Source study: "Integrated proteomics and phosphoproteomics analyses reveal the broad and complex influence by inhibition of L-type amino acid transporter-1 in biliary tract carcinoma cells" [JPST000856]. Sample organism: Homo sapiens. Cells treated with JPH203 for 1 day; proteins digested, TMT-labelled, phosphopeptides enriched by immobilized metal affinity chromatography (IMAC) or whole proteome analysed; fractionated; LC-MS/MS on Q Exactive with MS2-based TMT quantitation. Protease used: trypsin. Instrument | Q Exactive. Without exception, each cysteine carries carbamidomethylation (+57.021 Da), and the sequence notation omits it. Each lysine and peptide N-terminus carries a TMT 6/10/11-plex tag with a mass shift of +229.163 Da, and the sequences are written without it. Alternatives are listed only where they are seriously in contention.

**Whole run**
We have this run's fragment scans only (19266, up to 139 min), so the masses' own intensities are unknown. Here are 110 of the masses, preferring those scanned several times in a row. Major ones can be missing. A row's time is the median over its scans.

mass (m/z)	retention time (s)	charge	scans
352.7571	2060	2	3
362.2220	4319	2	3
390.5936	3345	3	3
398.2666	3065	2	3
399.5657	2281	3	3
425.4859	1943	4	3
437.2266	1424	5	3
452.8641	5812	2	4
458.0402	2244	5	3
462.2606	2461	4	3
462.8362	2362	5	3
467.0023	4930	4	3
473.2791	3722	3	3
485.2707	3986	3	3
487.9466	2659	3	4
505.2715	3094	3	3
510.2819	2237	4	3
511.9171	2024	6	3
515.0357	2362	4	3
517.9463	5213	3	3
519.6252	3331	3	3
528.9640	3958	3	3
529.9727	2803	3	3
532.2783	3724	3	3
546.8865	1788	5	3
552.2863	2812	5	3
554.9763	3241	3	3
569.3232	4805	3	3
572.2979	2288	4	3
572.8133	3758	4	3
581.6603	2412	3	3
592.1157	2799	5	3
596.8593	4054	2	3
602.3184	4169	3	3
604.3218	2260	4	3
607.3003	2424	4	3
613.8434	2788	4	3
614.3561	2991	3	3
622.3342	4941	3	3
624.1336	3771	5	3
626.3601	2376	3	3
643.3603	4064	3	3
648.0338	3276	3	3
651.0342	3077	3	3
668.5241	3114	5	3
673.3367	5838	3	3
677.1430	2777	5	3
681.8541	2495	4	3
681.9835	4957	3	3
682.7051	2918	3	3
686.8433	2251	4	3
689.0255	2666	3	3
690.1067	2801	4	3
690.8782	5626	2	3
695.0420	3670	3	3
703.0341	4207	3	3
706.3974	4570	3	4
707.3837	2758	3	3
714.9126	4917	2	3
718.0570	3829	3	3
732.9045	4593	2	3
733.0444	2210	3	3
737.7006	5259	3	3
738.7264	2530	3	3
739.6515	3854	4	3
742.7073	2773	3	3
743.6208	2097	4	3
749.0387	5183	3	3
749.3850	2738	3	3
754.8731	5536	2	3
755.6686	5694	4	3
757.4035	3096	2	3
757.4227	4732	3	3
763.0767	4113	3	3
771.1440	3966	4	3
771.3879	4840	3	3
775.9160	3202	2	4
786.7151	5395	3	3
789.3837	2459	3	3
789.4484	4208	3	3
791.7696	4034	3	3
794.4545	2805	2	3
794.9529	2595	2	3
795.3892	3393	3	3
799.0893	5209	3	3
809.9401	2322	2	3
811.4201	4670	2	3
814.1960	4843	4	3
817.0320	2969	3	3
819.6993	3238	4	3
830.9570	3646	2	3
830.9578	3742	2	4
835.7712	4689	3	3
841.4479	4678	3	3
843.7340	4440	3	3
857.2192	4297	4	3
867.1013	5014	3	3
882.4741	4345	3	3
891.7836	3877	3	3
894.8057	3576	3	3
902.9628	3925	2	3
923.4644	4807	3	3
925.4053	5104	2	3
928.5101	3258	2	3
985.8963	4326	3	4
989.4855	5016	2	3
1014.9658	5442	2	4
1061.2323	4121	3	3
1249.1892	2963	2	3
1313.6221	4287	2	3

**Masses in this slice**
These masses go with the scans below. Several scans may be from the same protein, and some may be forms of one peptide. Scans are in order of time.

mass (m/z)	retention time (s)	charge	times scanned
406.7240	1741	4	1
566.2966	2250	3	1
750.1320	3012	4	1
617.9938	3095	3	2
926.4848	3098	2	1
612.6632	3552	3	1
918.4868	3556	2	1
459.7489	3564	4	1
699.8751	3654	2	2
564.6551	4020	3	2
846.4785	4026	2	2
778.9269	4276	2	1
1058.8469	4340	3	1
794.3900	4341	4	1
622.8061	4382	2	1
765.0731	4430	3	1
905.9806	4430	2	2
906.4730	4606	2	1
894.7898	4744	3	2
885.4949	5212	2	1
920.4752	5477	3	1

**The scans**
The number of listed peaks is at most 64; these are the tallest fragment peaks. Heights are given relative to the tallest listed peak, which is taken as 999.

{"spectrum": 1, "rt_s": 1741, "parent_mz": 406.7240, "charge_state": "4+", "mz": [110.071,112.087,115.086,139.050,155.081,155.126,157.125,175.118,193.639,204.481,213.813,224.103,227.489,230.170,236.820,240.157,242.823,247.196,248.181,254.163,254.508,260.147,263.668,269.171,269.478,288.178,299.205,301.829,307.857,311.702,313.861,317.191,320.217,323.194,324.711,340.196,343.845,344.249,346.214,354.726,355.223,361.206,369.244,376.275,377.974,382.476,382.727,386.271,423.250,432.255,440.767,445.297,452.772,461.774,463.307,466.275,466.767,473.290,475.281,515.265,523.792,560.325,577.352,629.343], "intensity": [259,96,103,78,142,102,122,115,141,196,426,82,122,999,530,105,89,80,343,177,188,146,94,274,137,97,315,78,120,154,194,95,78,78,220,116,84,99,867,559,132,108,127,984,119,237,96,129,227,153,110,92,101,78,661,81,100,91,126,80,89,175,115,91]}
Candidate: RPRS[Phospho]PGSNSK (0.90); alternatively RPRSPGS[Phospho]NSK (0.05)
Too few site-determining ions to place the modification firmly.
Protein: General transcription factor II-I (GTF2I, P78347)
Annotated peaks (first sequence): 112.087 is imm R-NH3, 193.639 is b1++, 213.813 is b3+++, 230.170 is intact tag, 269.478 is b4+++, 301.829 is b5+++, 311.702 is b3-NH3++, 320.217 is b3++, 354.726 is b4-H3PO4++, 361.206 is y5++, 376.275 is y1, 386.271 is b1, 445.297 is y2-H2O, 463.307 is y2, 475.281 is b7-H3PO4++, 515.265 is b7-H2O++, 560.325 is y3-NH3, 577.352 is y3

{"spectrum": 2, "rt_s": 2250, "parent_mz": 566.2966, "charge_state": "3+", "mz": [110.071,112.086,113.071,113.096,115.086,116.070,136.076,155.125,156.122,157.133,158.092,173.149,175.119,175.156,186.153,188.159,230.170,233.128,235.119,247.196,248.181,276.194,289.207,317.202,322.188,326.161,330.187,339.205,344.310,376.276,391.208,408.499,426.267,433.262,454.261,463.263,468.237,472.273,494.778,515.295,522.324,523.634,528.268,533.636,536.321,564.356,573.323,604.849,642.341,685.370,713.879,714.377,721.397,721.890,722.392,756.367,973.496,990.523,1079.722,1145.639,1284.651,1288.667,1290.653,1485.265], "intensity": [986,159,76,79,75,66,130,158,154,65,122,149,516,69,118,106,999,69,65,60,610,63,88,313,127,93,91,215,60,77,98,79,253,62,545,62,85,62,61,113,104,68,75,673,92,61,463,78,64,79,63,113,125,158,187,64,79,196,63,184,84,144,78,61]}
Candidate: SHPYKHS[Phospho]FR (0.99)
Protein: Protein POLR1D, isoform 2 (POLR1D, P0DPB5)
Annotated peaks: 110.071 is imm H, 112.086 is imm R-NH3, 136.076 is imm Y, 158.092 is y1-NH3, 175.119 is y1, 230.170 is intact tag, 235.119 is internal-HP, 289.207 is a1, 317.202 is b1, 322.188 is y2, 391.208 is y3-H3PO4, 426.267 is a2, 454.261 is b2, 528.268 is y4-H3PO4, 533.636 is precursor-H3PO4+++, 536.321 is b5++, 573.323 is y7-H3PO4++, 604.849 is b6++, 714.377 is b4, 1145.639 is y7-H3PO4

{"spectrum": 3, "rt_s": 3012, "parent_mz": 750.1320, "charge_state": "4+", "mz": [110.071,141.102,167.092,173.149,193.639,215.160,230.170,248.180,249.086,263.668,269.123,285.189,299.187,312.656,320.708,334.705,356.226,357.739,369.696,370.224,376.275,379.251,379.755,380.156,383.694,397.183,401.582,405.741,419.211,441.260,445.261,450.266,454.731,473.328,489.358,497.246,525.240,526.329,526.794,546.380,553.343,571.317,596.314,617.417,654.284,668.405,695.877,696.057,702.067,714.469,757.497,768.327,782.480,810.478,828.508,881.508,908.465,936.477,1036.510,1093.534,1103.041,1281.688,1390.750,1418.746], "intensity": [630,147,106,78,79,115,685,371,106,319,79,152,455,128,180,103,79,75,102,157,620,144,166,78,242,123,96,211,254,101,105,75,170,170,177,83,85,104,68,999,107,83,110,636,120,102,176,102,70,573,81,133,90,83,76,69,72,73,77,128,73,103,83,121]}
Candidate: RAS[Phospho]AAAAAGGGATGHPGGGQGAENPAGLK (0.99)
Protein: Sperm-associated antigen 1 (SPAG1, Q07617)
Annotated peaks: 110.071 is imm H, 193.639 is b1++, 230.170 is intact tag, 263.668 is b3-H3PO4++, 269.123 is internal-PGGG, 299.187 is b4-H3PO4++, 312.656 is b3++, 334.705 is b5-H3PO4++, 357.739 is y5++, 370.224 is b6-H3PO4++, 376.275 is y1, 383.694 is b5++, 397.183 is internal-PGGGQ, 405.741 is b7-H3PO4++, 419.211 is b6++, 441.260 is b8-H3PO4++, 454.731 is b7++, 489.358 is y2, 526.329 is b3-H3PO4, 526.794 is b11-H3PO4++, 546.380 is y3, 596.314 is a3, 617.417 is y4, 668.405 is b5-H3PO4, 714.469 is y5, 810.478 is b7-H3PO4, 828.508 is y6, 881.508 is b8-H3PO4, 936.477 is b21-H3PO4++, 1036.510 is b9, 1093.534 is b10, 1281.688 is b14-H3PO4, 1418.746 is b15-H3PO4

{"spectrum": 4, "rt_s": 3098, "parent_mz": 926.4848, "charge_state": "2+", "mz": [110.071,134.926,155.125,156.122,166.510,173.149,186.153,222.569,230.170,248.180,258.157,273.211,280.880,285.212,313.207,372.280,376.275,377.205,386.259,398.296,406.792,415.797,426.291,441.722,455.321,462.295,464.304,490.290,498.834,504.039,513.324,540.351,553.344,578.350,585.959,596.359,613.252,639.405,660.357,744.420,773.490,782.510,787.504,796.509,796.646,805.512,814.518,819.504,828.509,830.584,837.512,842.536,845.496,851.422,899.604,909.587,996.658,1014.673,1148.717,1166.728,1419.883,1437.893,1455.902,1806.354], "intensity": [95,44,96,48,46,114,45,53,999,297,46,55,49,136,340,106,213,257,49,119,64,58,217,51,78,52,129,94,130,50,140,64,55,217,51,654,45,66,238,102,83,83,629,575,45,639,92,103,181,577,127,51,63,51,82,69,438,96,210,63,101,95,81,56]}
Candidate: M[Oxidation]IST[Phospho]PS[Phospho]PKK (0.90); alternatively M[Oxidation]IS[Phospho]TPS[Phospho]PKK (0.05)
Too few site-determining ions to place the modification firmly.
Protein: Nuclear cap-binding protein subunit 3 (NCBP3, Q53F19)
Annotated peaks (first sequence): 230.170 is intact tag, 376.275 is y1, 377.205 is b1, 426.291 is b2-CH4SO, 462.295 is a2, 490.290 is b2, 498.834 is y5-H3PO4++, 513.324 is b3-CH4SO, 660.357 is b4-H3PO4, 830.584 is y3, 899.604 is y4-H3PO4, 996.658 is y5-H3PO4

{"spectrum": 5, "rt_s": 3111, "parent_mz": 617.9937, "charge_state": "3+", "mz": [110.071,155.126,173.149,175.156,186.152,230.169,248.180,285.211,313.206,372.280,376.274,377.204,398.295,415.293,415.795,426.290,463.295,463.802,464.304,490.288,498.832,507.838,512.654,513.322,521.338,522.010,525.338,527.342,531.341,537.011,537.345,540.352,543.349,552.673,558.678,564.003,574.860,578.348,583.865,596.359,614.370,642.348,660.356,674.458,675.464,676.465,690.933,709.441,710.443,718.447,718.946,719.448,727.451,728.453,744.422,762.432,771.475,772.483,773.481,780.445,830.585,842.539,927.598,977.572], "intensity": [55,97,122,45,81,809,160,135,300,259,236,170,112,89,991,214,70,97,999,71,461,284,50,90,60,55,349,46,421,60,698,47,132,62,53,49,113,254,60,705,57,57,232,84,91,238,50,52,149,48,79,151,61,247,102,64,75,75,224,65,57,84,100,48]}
The same neutral mass as scan 4, in a different charge state and at about the same time. The peaks in common include that scan's b1, b2, y1 and y3.
Candidate: M[Oxidation]IST[Phospho]PS[Phospho]PKK (0.80); alternatively M[Oxidation]IS[Phospho]TPS[Phospho]PKK (0.20)
Too few site-determining ions to place the modification firmly.
Protein: Nuclear cap-binding protein subunit 3 (NCBP3, Q53F19)
Annotated peaks (first sequence): 230.169 is intact tag, 376.274 is y1, 377.204 is b1, 415.795 is y3++, 426.290 is b2-CH4SO, 490.288 is b2, 498.832 is y5-H3PO4++, 513.322 is b3-CH4SO, 660.356 is b4-H3PO4, 830.585 is y3

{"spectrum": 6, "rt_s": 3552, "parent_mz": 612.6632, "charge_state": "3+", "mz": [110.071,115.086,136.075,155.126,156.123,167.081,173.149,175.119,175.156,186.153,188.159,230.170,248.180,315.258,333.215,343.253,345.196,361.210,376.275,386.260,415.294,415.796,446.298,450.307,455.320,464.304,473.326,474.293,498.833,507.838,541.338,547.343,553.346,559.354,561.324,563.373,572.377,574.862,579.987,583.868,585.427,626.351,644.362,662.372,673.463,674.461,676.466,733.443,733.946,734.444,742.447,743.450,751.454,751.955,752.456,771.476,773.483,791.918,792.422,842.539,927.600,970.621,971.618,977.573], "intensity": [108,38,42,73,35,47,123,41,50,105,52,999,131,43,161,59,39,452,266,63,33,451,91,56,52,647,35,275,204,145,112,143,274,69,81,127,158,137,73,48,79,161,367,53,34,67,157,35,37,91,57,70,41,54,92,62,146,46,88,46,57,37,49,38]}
Compared with scan 4, this peptide measures about 15.99 Da lighter. Recurring here: scan 4's y1. Moved by the same mass: that scan's b1 to 361.210, b2 to 474.293.
Candidate: MIST[Phospho]PS[Phospho]PKK (0.98)
Protein: Nuclear cap-binding protein subunit 3 (NCBP3, Q53F19)
Annotated peaks: 230.170 is intact tag, 333.215 is a1, 361.210 is b1, 376.275 is y1, 415.796 is y3++, 446.298 is a2, 450.307 is y4-H3PO4++, 474.293 is b2, 498.833 is y5-H3PO4++, 561.324 is b3, 644.362 is b4-H3PO4

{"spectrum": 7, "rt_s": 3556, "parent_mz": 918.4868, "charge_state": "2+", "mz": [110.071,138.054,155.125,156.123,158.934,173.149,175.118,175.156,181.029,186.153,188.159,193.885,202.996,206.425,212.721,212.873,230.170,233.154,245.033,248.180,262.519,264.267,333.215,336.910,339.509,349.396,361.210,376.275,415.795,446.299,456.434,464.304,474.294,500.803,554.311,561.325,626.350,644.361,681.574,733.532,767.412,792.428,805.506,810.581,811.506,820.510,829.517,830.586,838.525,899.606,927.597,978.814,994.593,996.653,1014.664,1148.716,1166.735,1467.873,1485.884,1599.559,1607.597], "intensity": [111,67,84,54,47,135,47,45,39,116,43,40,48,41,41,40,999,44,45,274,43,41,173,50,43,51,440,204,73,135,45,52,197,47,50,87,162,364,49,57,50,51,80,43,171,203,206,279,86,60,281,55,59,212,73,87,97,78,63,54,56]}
The same neutral mass as scan 6, in a different charge state and at about the same time. Shared peaks include that scan's b1, b2, b3 and y1.
Candidate: MIST[Phospho]PS[Phospho]PKK (0.99)
Protein: Nuclear cap-binding protein subunit 3 (NCBP3, Q53F19)
Annotated peaks: 230.170 is intact tag, 333.215 is a1, 361.210 is b1, 376.275 is y1, 446.299 is a2, 474.294 is b2, 561.325 is b3, 644.361 is b4-H3PO4, 733.532 is y2, 830.586 is y3, 899.606 is y4-H3PO4, 996.653 is y5-H3PO4

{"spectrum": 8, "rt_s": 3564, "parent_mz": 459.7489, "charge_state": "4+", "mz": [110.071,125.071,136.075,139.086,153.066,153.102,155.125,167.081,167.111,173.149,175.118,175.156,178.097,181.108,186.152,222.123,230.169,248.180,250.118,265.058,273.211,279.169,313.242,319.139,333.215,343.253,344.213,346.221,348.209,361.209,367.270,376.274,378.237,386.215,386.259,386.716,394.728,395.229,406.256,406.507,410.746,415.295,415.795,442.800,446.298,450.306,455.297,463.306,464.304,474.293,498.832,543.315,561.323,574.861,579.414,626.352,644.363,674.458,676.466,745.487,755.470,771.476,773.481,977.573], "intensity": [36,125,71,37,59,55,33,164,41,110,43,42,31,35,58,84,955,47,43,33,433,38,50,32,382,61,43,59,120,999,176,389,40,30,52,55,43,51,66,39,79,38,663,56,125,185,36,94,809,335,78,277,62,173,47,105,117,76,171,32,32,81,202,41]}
The same neutral mass as scan 6, at another charge and at about the same time. Recurring here: scan 6's b1, b2, b3, y1 and y3++.
Candidate: MIST[Phospho]PS[Phospho]PKK (0.85); alternatively MIS[Phospho]TPS[Phospho]PKK (0.10)
Too few site-determining ions to place the modification firmly.
Protein: Nuclear cap-binding protein subunit 3 (NCBP3, Q53F19)
Annotated peaks (first sequence): 230.169 is intact tag, 265.058 is internal-PS[Phospho], 333.215 is a1, 361.209 is b1, 367.270 is y2++, 376.274 is y1, 415.795 is y3++, 446.298 is a2, 450.306 is y4-H3PO4++, 474.293 is b2, 498.832 is y5-H3PO4++, 543.315 is b3-H2O, 561.323 is b3, 644.363 is b4-H3PO4

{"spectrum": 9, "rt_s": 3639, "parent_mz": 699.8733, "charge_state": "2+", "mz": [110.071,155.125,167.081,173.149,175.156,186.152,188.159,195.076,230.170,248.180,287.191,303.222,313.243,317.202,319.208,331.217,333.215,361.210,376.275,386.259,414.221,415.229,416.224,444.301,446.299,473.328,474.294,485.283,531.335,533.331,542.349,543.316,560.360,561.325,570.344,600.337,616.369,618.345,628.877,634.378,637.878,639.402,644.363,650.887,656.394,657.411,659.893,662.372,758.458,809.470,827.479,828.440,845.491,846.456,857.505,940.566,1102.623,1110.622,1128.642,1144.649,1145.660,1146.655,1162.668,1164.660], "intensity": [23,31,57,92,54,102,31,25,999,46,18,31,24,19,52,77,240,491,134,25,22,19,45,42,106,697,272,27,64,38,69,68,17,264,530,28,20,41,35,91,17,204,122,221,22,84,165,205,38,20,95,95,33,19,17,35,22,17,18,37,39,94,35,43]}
Candidate: MISTPS[Phospho]PK (0.50); alternatively MIST[Phospho]PSPK (0.35); alternatively MIS[Phospho]TPSPK (0.05)
Too few site-determining ions to place the modification firmly.
Protein: Nuclear cap-binding protein subunit 3 (NCBP3, Q53F19)
Annotated peaks (first sequence): 230.170 is intact tag, 333.215 is a1, 361.210 is b1, 376.275 is y1, 446.299 is a2, 473.328 is y2, 474.294 is b2, 533.331 is a3, 542.349 is y3-H3PO4, 543.316 is b3-H2O, 561.325 is b3, 634.378 is a4, 639.402 is y4-H3PO4, 644.363 is b4-H2O, 650.887 is precursor-H3PO4++, 662.372 is b4, 827.479 is y6-H3PO4, 828.440 is b6-H3PO4, 940.566 is y7-H3PO4

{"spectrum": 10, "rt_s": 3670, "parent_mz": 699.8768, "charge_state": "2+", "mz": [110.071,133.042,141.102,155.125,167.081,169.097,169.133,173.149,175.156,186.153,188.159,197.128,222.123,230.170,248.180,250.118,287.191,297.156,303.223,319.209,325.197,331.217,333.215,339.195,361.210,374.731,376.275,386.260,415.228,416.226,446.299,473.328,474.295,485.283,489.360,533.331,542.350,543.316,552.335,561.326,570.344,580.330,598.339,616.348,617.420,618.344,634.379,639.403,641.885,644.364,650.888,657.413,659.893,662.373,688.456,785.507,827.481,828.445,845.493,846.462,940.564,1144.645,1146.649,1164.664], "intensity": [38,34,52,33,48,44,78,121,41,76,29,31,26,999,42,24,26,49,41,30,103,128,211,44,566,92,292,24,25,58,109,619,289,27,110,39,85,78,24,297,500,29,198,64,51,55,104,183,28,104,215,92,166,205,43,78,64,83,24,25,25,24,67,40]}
Against scan 7, the neutral mass is about 437.22 Da lighter. Recurring here: that scan's b1, b2, b3 and y1.
Candidate: MISTPS[Phospho]PK (0.95)
Protein: Nuclear cap-binding protein subunit 3 (NCBP3, Q53F19)
Annotated peaks: 230.170 is intact tag, 333.215 is a1, 361.210 is b1, 376.275 is y1, 446.299 is a2, 473.328 is y2, 474.295 is b2, 533.331 is a3, 542.350 is y3-H3PO4, 543.316 is b3-H2O, 561.326 is b3, 634.379 is a4, 639.403 is y4-H3PO4, 644.364 is b4-H2O, 650.888 is precursor-H3PO4++, 662.373 is b4, 827.481 is y6-H3PO4, 828.445 is b6-H3PO4, 940.564 is y7-H3PO4

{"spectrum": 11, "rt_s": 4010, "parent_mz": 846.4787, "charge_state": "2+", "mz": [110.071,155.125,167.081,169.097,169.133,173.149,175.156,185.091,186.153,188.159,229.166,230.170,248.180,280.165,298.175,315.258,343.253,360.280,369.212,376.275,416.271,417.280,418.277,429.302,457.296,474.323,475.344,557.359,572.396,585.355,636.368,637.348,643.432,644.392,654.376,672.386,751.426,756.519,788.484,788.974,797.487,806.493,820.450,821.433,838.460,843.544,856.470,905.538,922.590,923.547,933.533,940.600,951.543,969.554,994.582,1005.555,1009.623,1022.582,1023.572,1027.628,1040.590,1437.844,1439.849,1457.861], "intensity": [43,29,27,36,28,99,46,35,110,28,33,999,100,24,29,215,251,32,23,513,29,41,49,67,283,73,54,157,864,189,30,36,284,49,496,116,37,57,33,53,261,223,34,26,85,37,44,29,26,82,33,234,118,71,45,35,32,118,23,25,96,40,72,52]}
Candidate: LNQS[Phospho]PSLAPVK (0.99)
Protein: Activity-dependent neuroprotector homeobox protein (ADNP, Q9H2P0)
Annotated peaks: 167.081 is internal-PS-H2O, 169.097 is internal-AP, 185.091 is internal-PS, 230.170 is intact tag, 280.165 is internal-PSL-H2O, 298.175 is internal-PSL, 315.258 is a1, 343.253 is b1, 369.212 is internal-PSLA, 376.275 is y1, 429.302 is a2, 457.296 is b2, 475.344 is y2, 557.359 is a3, 572.396 is y3, 585.355 is b3, 643.432 is y4, 654.376 is b4-H3PO4, 751.426 is b5-H3PO4, 756.519 is y5, 797.487 is precursor-H3PO4++, 838.460 is b6-H3PO4, 843.544 is y6, 922.590 is y7-H2O, 940.600 is y7, 951.543 is b7-H3PO4, 1009.623 is y8-H3PO4, 1022.582 is b8-H3PO4

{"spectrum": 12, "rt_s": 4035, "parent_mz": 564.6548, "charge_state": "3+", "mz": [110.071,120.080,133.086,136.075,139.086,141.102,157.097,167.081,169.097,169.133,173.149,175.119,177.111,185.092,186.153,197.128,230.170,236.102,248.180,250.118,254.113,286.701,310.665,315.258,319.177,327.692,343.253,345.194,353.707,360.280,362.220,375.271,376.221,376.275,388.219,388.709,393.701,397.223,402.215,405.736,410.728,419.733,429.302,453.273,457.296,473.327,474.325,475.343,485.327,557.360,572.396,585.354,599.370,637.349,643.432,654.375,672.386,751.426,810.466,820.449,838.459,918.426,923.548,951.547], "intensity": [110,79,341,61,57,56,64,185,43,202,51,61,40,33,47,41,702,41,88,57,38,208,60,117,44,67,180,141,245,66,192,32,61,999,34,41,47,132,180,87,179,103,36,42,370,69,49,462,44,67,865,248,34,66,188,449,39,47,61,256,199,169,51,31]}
The same neutral mass as scan 11, at another charge and at about the same time. Shared peaks include that scan's b1, b2, b3, y1, y2, y3 and y4.
Candidate: LNQS[Phospho]PSLAPVK (0.99)
Protein: Activity-dependent neuroprotector homeobox protein (ADNP, Q9H2P0)
Annotated peaks: 141.102 is internal-AP-CO, 157.097 is internal-PS-CO, 167.081 is internal-PS-H2O, 169.097 is internal-AP, 169.133 is internal-PV-CO, 185.092 is internal-PS, 197.128 is internal-PV, 230.170 is intact tag, 286.701 is y3++, 315.258 is a1, 343.253 is b1, 376.275 is y1, 429.302 is a2, 457.296 is b2, 475.343 is y2, 557.360 is a3, 572.396 is y3, 585.354 is b3, 643.432 is y4, 654.375 is b4-H3PO4, 751.426 is b5-H3PO4, 838.459 is b6-H3PO4, 918.426 is b6-H2O, 951.547 is b7-H3PO4

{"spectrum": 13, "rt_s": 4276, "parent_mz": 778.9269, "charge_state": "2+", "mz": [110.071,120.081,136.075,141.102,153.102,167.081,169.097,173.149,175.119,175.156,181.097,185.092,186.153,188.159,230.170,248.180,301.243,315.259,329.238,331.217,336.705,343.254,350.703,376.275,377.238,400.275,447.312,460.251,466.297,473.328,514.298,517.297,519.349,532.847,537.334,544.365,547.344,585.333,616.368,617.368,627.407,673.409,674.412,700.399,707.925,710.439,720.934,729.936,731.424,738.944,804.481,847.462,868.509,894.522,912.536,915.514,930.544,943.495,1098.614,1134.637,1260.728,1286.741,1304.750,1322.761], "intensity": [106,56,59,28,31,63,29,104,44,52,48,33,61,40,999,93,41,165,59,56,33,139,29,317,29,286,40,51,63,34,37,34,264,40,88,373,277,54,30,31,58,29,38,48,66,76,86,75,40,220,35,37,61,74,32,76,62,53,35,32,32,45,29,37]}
Candidate: IGFPSTT[Phospho]PAK (0.95)
Protein: CAP-Gly domain-containing linker protein 1 (CLIP1, P30622)
Annotated peaks: 120.081 is imm F, 230.170 is intact tag, 315.259 is a1, 343.254 is b1, 376.275 is y1, 400.275 is b2, 447.312 is y2, 519.349 is a3, 544.365 is y3, 547.344 is b3, 627.407 is y4-H3PO4, 729.936 is precursor-H3PO4++, 731.424 is b5, 912.536 is y7-H3PO4, 915.514 is b7-H3PO4

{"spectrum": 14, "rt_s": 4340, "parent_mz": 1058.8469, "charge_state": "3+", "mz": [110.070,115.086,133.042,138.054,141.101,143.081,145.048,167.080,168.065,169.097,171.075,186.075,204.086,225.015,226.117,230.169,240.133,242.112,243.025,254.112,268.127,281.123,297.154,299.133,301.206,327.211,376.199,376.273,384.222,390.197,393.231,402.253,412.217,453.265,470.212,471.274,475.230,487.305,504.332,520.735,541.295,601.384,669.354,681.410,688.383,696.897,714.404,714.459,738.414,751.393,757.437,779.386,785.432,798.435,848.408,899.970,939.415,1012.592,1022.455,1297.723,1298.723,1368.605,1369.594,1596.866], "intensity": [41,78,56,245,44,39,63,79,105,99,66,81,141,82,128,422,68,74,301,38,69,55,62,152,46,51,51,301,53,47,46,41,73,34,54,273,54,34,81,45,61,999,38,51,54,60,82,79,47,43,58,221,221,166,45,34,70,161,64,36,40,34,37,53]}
Candidate: ATS[Phospho]PLCTSTASMVSSSPSTPSNIPQK (0.90)
Protein: CAP-Gly domain-containing linker protein 1 (CLIP1, P30622)
Annotated peaks: 133.042 is imm C(cam), 230.169 is intact tag, 281.123 is internal-PSN-H2O, 299.133 is internal-PSN, 301.206 is b1, 376.273 is y1, 402.253 is b2, 412.217 is internal-PSNI, 471.274 is b3-H3PO4, 487.305 is y2-NH3, 504.332 is y2, 601.384 is y3, 681.410 is b5-H3PO4, 751.393 is a5, 779.386 is b5, 939.415 is b6, 1012.592 is y7, 1022.455 is b7-H2O, 1297.723 is y10, 1298.723 is y10 isotope, 1368.605 is b11-H2O

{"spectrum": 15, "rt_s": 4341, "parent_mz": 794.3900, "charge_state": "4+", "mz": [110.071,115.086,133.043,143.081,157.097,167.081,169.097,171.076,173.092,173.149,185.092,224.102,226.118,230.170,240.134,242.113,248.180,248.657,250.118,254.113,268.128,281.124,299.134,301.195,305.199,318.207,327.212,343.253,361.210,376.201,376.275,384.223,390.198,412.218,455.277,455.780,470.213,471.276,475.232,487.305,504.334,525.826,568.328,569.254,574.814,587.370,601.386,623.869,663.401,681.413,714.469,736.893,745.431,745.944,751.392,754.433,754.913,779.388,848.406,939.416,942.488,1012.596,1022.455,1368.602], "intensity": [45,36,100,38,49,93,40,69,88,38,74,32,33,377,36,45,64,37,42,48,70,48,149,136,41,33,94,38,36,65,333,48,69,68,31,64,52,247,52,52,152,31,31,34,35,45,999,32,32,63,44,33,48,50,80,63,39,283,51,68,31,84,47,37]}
The same neutral mass as scan 14, at another charge and at about the same time. Recurring here: that scan's b5, b6, y1, y2, y3 and y7.
Candidate: ATS[Phospho]PLCTSTASMVSSSPSTPSNIPQK (0.75); alternatively AT[Phospho]SPLCTSTASMVSSSPSTPSNIPQK (0.15)
Too few site-determining ions to place the modification firmly.
Protein: CAP-Gly domain-containing linker protein 1 (CLIP1, P30622)
Annotated peaks (first sequence): 133.043 is imm C(cam), 157.097 is internal-SP-CO, 167.081 is internal-SP-H2O, 173.092 is internal-TA, 185.092 is internal-SP, 226.118 is internal-PQ, 230.170 is intact tag, 281.124 is internal-PSN-H2O, 299.134 is internal-PSN, 301.195 is y3++, 376.275 is y1, 412.218 is internal-PSNI, 471.276 is b3-H3PO4, 487.305 is y2-NH3, 504.334 is y2, 568.328 is b4-H3PO4, 569.254 is b3, 601.386 is y3, 681.413 is b5-H3PO4, 714.469 is y4, 751.392 is a5, 779.388 is b5, 939.416 is b6, 942.488 is b7-H3PO4, 1012.596 is y7, 1022.455 is b7-H2O, 1368.602 is b11-H2O

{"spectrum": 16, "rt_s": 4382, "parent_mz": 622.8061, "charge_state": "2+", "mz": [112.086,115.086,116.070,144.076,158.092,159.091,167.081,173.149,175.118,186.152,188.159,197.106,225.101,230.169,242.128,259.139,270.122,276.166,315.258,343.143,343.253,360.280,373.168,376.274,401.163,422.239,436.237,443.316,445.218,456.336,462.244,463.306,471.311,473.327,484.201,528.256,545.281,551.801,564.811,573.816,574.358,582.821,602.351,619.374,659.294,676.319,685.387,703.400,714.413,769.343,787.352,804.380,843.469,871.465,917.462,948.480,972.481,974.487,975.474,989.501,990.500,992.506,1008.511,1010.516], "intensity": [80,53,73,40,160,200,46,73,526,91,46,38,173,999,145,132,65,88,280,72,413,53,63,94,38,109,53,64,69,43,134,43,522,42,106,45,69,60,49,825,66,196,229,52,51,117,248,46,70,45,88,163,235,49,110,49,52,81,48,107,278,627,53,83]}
Candidate: IQMT[Phospho]WTR (0.99)
Protein: Solute carrier family 12 member 4 (SLC12A4, Q9UP95)
Annotated peaks: 112.086 is imm R-NH3, 158.092 is y1-NH3, 159.091 is imm W, 175.118 is y1, 230.169 is intact tag, 259.139 is y2-NH3, 276.166 is y2, 315.258 is a1, 343.253 is b1, 443.316 is a2, 445.218 is y3-NH3, 462.244 is y3, 471.311 is b2, 545.281 is y4-H3PO4, 573.816 is precursor-H3PO4++, 574.358 is a3, 602.351 is b3, 676.319 is y5-H3PO4, 685.387 is b4-H3PO4, 804.380 is y6-H3PO4, 871.465 is b5-H3PO4

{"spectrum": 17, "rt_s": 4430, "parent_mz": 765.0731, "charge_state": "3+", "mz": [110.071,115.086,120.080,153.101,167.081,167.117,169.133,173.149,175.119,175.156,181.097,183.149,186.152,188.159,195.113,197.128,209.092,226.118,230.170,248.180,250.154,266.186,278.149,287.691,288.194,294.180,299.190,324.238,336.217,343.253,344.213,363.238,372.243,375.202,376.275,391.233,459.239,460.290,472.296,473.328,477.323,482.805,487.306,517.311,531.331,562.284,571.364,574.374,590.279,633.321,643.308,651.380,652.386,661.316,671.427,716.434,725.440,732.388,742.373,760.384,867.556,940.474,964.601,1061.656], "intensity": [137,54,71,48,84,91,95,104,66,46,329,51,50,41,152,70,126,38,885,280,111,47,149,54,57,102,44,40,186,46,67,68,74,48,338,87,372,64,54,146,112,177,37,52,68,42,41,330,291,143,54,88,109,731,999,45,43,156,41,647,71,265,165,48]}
Candidate: NDMAVPT[Phospho]PPPPPVPPTK (0.99)
Protein: Mediator of RNA polymerase II transcription subunit 15 (MED15, Q96RN5)
Annotated peaks: 167.117 is internal-PP-CO, 169.133 is internal-VP-CO, 195.113 is internal-PP, 197.128 is internal-VP, 230.170 is intact tag, 287.691 is y3++, 294.180 is internal-PPV, 336.217 is y4++, 344.213 is b1, 376.275 is y1, 391.233 is internal-PPPV, 459.239 is b2, 477.323 is y2, 482.805 is y7++, 531.331 is y8++, 562.284 is a3, 574.374 is y3, 590.279 is b3, 633.321 is a4, 643.308 is b4-H2O, 661.316 is b4, 671.427 is y4, 732.388 is a5, 742.373 is b5-H2O, 760.384 is b5, 867.556 is y6, 940.474 is b7-H3PO4, 964.601 is y7, 1061.656 is y8

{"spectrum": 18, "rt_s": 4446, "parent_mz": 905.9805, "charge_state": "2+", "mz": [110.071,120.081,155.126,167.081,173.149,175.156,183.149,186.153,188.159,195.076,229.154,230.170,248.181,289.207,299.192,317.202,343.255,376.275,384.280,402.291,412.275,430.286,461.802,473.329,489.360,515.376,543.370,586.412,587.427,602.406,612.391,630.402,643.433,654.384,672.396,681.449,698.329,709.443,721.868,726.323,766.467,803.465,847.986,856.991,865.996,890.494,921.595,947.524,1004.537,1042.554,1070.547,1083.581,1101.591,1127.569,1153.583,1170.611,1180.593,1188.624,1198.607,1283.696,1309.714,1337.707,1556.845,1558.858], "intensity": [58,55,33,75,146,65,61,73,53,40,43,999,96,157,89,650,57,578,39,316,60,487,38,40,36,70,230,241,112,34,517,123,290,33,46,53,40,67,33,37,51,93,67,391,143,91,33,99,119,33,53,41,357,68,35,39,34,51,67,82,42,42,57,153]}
Candidate: SILS[Phospho]PGGSCGPIK (0.99)
Protein: General transcription factor II-I (GTF2I, P78347)
Annotated peaks: 230.170 is intact tag, 289.207 is a1, 317.202 is b1, 376.275 is y1, 402.291 is a2, 412.275 is b2-H2O, 430.286 is b2, 489.360 is y2, 515.376 is a3, 543.370 is b3, 586.412 is y3, 612.391 is b4-H3PO4, 643.433 is y4, 709.443 is b5-H3PO4, 766.467 is b6-H3PO4, 803.465 is y5, 856.991 is precursor-H3PO4++, 890.494 is y6, 947.524 is y7, 1004.537 is y8, 1070.547 is b9-H3PO4, 1083.581 is y9-H2O, 1101.591 is y9, 1127.569 is b10-H3PO4, 1170.611 is y10-H3PO4, 1283.696 is y11-H3PO4, 1337.707 is b12-H3PO4

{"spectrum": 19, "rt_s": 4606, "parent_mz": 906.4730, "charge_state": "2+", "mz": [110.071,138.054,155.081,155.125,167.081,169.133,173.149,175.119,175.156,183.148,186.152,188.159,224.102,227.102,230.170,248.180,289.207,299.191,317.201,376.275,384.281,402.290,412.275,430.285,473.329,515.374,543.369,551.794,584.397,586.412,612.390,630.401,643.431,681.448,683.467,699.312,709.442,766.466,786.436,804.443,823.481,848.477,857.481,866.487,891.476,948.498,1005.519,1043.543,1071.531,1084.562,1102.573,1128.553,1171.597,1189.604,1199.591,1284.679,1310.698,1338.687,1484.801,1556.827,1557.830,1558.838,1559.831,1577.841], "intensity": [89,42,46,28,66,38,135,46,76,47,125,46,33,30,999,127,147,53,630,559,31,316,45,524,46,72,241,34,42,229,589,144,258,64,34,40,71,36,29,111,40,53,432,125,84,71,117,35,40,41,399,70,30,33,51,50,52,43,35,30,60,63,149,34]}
Candidate: SILS[Phospho]PGGSCGPIK via the M+1 peak (0.80); alternatively SILSPGGS[Phospho]CGPIK via the M+1 peak (0.10)
Too few site-determining ions to place the modification firmly.
Protein: General transcription factor II-I (GTF2I, P78347)
Annotated peaks (first sequence): 155.081 is internal-PG, 230.170 is intact tag, 289.207 is a1, 317.201 is b1, 376.275 is y1, 402.290 is a2, 412.275 is b2-H2O, 430.285 is b2, 515.374 is a3, 543.369 is b3, 586.412 is y3, 612.390 is b4-H3PO4, 643.431 is y4, 709.442 is b5-H3PO4, 766.466 is b6-H3PO4, 786.436 is y5-NH3, 823.481 is b7-H3PO4, 1084.562 is y9-NH3

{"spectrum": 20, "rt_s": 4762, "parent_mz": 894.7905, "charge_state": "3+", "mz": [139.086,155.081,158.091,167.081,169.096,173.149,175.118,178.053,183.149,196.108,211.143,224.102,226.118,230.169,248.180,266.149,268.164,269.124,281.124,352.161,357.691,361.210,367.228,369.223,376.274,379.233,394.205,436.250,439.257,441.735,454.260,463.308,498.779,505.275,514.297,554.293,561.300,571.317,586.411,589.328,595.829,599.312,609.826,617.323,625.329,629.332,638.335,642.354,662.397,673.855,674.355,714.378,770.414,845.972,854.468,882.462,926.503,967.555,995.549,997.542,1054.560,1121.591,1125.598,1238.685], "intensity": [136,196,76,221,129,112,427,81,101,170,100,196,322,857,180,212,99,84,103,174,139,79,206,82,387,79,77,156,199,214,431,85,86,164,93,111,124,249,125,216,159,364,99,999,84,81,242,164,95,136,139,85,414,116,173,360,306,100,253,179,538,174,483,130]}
Candidate: HSYPPALGS[Phospho]PGALAGAGVGAAGPLER (0.99)
Protein: LIM domain-containing protein ajuba (AJUBA, Q96IF1)
Annotated peaks: 155.081 is internal-PG, 158.091 is y1-NH3, 169.096 is internal-PA, 175.118 is y1, 183.149 is internal-PL-CO, 211.143 is internal-PL, 226.118 is internal-PGA, 230.169 is intact tag, 266.149 is internal-PPA, 268.164 is internal-GPL, 357.691 is b4++, 367.228 is b1, 379.233 is internal-PPAL, 436.250 is b2-H2O, 441.735 is b6++, 454.260 is b2, 514.297 is y4, 554.293 is y5-NH3, 561.300 is b9-H3PO4++, 571.317 is y5, 589.328 is a3, 599.312 is b3-H2O, 609.826 is b10-H3PO4++, 617.323 is b3, 625.329 is y6-NH3, 638.335 is b11-H3PO4++, 642.354 is y6, 673.855 is b12-H3PO4++, 674.355 is b12-H3PO4++ isotope, 714.378 is b4, 770.414 is y8, 854.468 is a6, 882.462 is b6, 926.503 is y10, 967.555 is a7, 995.549 is b7, 997.542 is y11, 1054.560 is y12, 1121.591 is b9-H3PO4, 1125.598 is y13, 1238.685 is y14

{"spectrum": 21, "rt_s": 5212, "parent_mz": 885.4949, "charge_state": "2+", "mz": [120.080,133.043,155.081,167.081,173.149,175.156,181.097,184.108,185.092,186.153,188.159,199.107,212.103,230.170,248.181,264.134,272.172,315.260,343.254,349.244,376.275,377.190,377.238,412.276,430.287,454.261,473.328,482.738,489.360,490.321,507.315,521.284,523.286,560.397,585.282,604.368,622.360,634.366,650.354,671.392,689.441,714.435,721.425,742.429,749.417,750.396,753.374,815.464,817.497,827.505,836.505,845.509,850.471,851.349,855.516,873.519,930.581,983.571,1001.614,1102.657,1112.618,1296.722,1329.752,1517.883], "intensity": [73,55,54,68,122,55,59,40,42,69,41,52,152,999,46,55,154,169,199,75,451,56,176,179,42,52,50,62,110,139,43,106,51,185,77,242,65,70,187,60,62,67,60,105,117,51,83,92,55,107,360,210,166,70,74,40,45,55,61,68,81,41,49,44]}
Candidate: ISGT[Phospho]TALQEALK (0.70); alternatively ISGTT[Phospho]ALQEALK (0.15); alternatively IS[Phospho]GTTALQEALK (0.15)
Too few site-determining ions to place the modification firmly.
Protein: CAP-Gly domain-containing linker protein 1 (CLIP1, P30622) (or a close relative)
Annotated peaks (first sequence): 230.170 is intact tag, 315.260 is a1, 343.254 is b1, 376.275 is y1, 412.276 is b2-H2O, 430.287 is b2, 489.360 is y2, 560.397 is y3, 671.392 is b5-H3PO4, 689.441 is y4, 742.429 is b6-H3PO4, 817.497 is y5, 836.505 is precursor-H3PO4++, 855.516 is b7-H3PO4, 930.581 is y6, 983.571 is b8-H3PO4, 1001.614 is y7, 1102.657 is y8, 1112.618 is b9-H3PO4, 1329.752 is y11-H3PO4

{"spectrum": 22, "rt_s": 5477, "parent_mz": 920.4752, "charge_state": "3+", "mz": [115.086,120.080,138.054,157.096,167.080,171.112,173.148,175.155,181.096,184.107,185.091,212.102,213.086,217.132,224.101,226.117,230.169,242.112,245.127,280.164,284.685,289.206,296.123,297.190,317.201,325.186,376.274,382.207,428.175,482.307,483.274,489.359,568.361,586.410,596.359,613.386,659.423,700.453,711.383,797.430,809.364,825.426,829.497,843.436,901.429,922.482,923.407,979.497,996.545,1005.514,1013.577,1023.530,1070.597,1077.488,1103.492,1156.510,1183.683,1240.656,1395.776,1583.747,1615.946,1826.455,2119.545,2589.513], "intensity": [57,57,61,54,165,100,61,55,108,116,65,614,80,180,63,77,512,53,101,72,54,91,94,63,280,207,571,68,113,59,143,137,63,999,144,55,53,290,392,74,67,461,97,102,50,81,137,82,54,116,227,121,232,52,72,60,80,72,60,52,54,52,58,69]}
Candidate: SPS[Phospho]LDNPTPFPNLGPSENPLK (0.98)
Protein: Interferon regulatory factor 3 (IRF3, Q14653)
Annotated peaks: 120.080 is imm F, 157.096 is internal-PS-CO, 167.080 is internal-PS-H2O, 171.112 is internal-LG, 184.107 is internal-NP-CO, 185.091 is internal-PS, 212.102 is internal-NP, 217.132 is internal-PF-CO, 224.101 is internal-GPS-H2O, 230.169 is intact tag, 242.112 is internal-GPS, 245.127 is internal-PF, 289.206 is a1, 317.201 is b1, 325.186 is internal-PNL, 376.274 is y1, 382.207 is internal-PNLG, 428.175 is internal-DNPT, 483.274 is b3-H3PO4, 489.359 is y2, 586.410 is y3, 596.359 is b4-H3PO4, 700.453 is y4, 711.383 is b5-H3PO4, 809.364 is b5, 825.426 is b6-H3PO4, 829.497 is y5, 922.482 is b7-H3PO4, 923.407 is b6, 996.545 is y7-NH3, 1013.577 is y7, 1023.530 is b8-H3PO4, 1070.597 is y8, 1103.492 is b8-H2O, 1183.683 is y9

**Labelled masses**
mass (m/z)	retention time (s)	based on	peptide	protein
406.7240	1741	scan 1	RPRS[Phospho]PGSNSK (site uncertain)	GTF2I
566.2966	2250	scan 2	SHPYKHS[Phospho]FR	POLR1D
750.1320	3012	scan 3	RAS[Phospho]AAAAAGGGATGHPGGGQGAENPAGLK	SPAG1
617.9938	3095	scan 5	M[Oxidation]IST[Phospho]PS[Phospho]PKK (site uncertain)	NCBP3
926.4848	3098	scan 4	M[Oxidation]IST[Phospho]PS[Phospho]PKK (site uncertain)	NCBP3
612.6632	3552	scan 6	MIST[Phospho]PS[Phospho]PKK	NCBP3
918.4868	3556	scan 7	MIST[Phospho]PS[Phospho]PKK	NCBP3
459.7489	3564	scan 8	MIST[Phospho]PS[Phospho]PKK (site uncertain)	NCBP3
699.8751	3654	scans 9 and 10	MISTPS[Phospho]PK	NCBP3
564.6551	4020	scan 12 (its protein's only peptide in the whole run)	LNQS[Phospho]PSLAPVK	ADNP (rests on one peptide)
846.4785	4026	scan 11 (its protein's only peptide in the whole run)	LNQS[Phospho]PSLAPVK	ADNP (rests on one peptide)
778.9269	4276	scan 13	IGFPSTT[Phospho]PAK	CLIP1
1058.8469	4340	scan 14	ATS[Phospho]PLCTSTASMVSSSPSTPSNIPQK	CLIP1
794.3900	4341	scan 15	ATS[Phospho]PLCTSTASMVSSSPSTPSNIPQK (site uncertain)	CLIP1
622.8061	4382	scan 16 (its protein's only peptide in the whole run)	IQMT[Phospho]WTR	SLC12A4 (rests on one peptide)
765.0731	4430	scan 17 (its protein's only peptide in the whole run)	NDMAVPT[Phospho]PPPPPVPPTK	MED15 (rests on one peptide)
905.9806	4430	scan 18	SILS[Phospho]PGGSCGPIK	GTF2I
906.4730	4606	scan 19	SILS[Phospho]PGGSCGPIK via the M+1 peak (site uncertain)	GTF2I
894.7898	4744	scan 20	HSYPPALGS[Phospho]PGALAGAGVGAAGPLER	AJUBA
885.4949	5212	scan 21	ISGT[Phospho]TALQEALK (site uncertain)	CLIP1 (or a close relative)
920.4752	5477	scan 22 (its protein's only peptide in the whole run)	SPS[Phospho]LDNPTPFPNLGPSENPLK	IRF3 (rests on one peptide)

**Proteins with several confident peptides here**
- Scans 1, 18 and 19: 2 peptides of General transcription factor II-I (GTF2I, P78347). These scans cover residues 207-219 and 671-680 of its 998 residues.
- Scans 4, 5, 6, 7, 8, 9 and 10: 2 peptides of Nuclear cap-binding protein subunit 3 (NCBP3, Q53F19). These scans cover residues 410-418 of its 620 residues.
- Scans 13, 14, 15 and 21: 3 peptides of CAP-Gly domain-containing linker protein 1 (CLIP1, P30622). These scans cover residues 145-170, 281-290 and 347-358 of its 1438 residues. 1 of the peptides could also come from a close relative.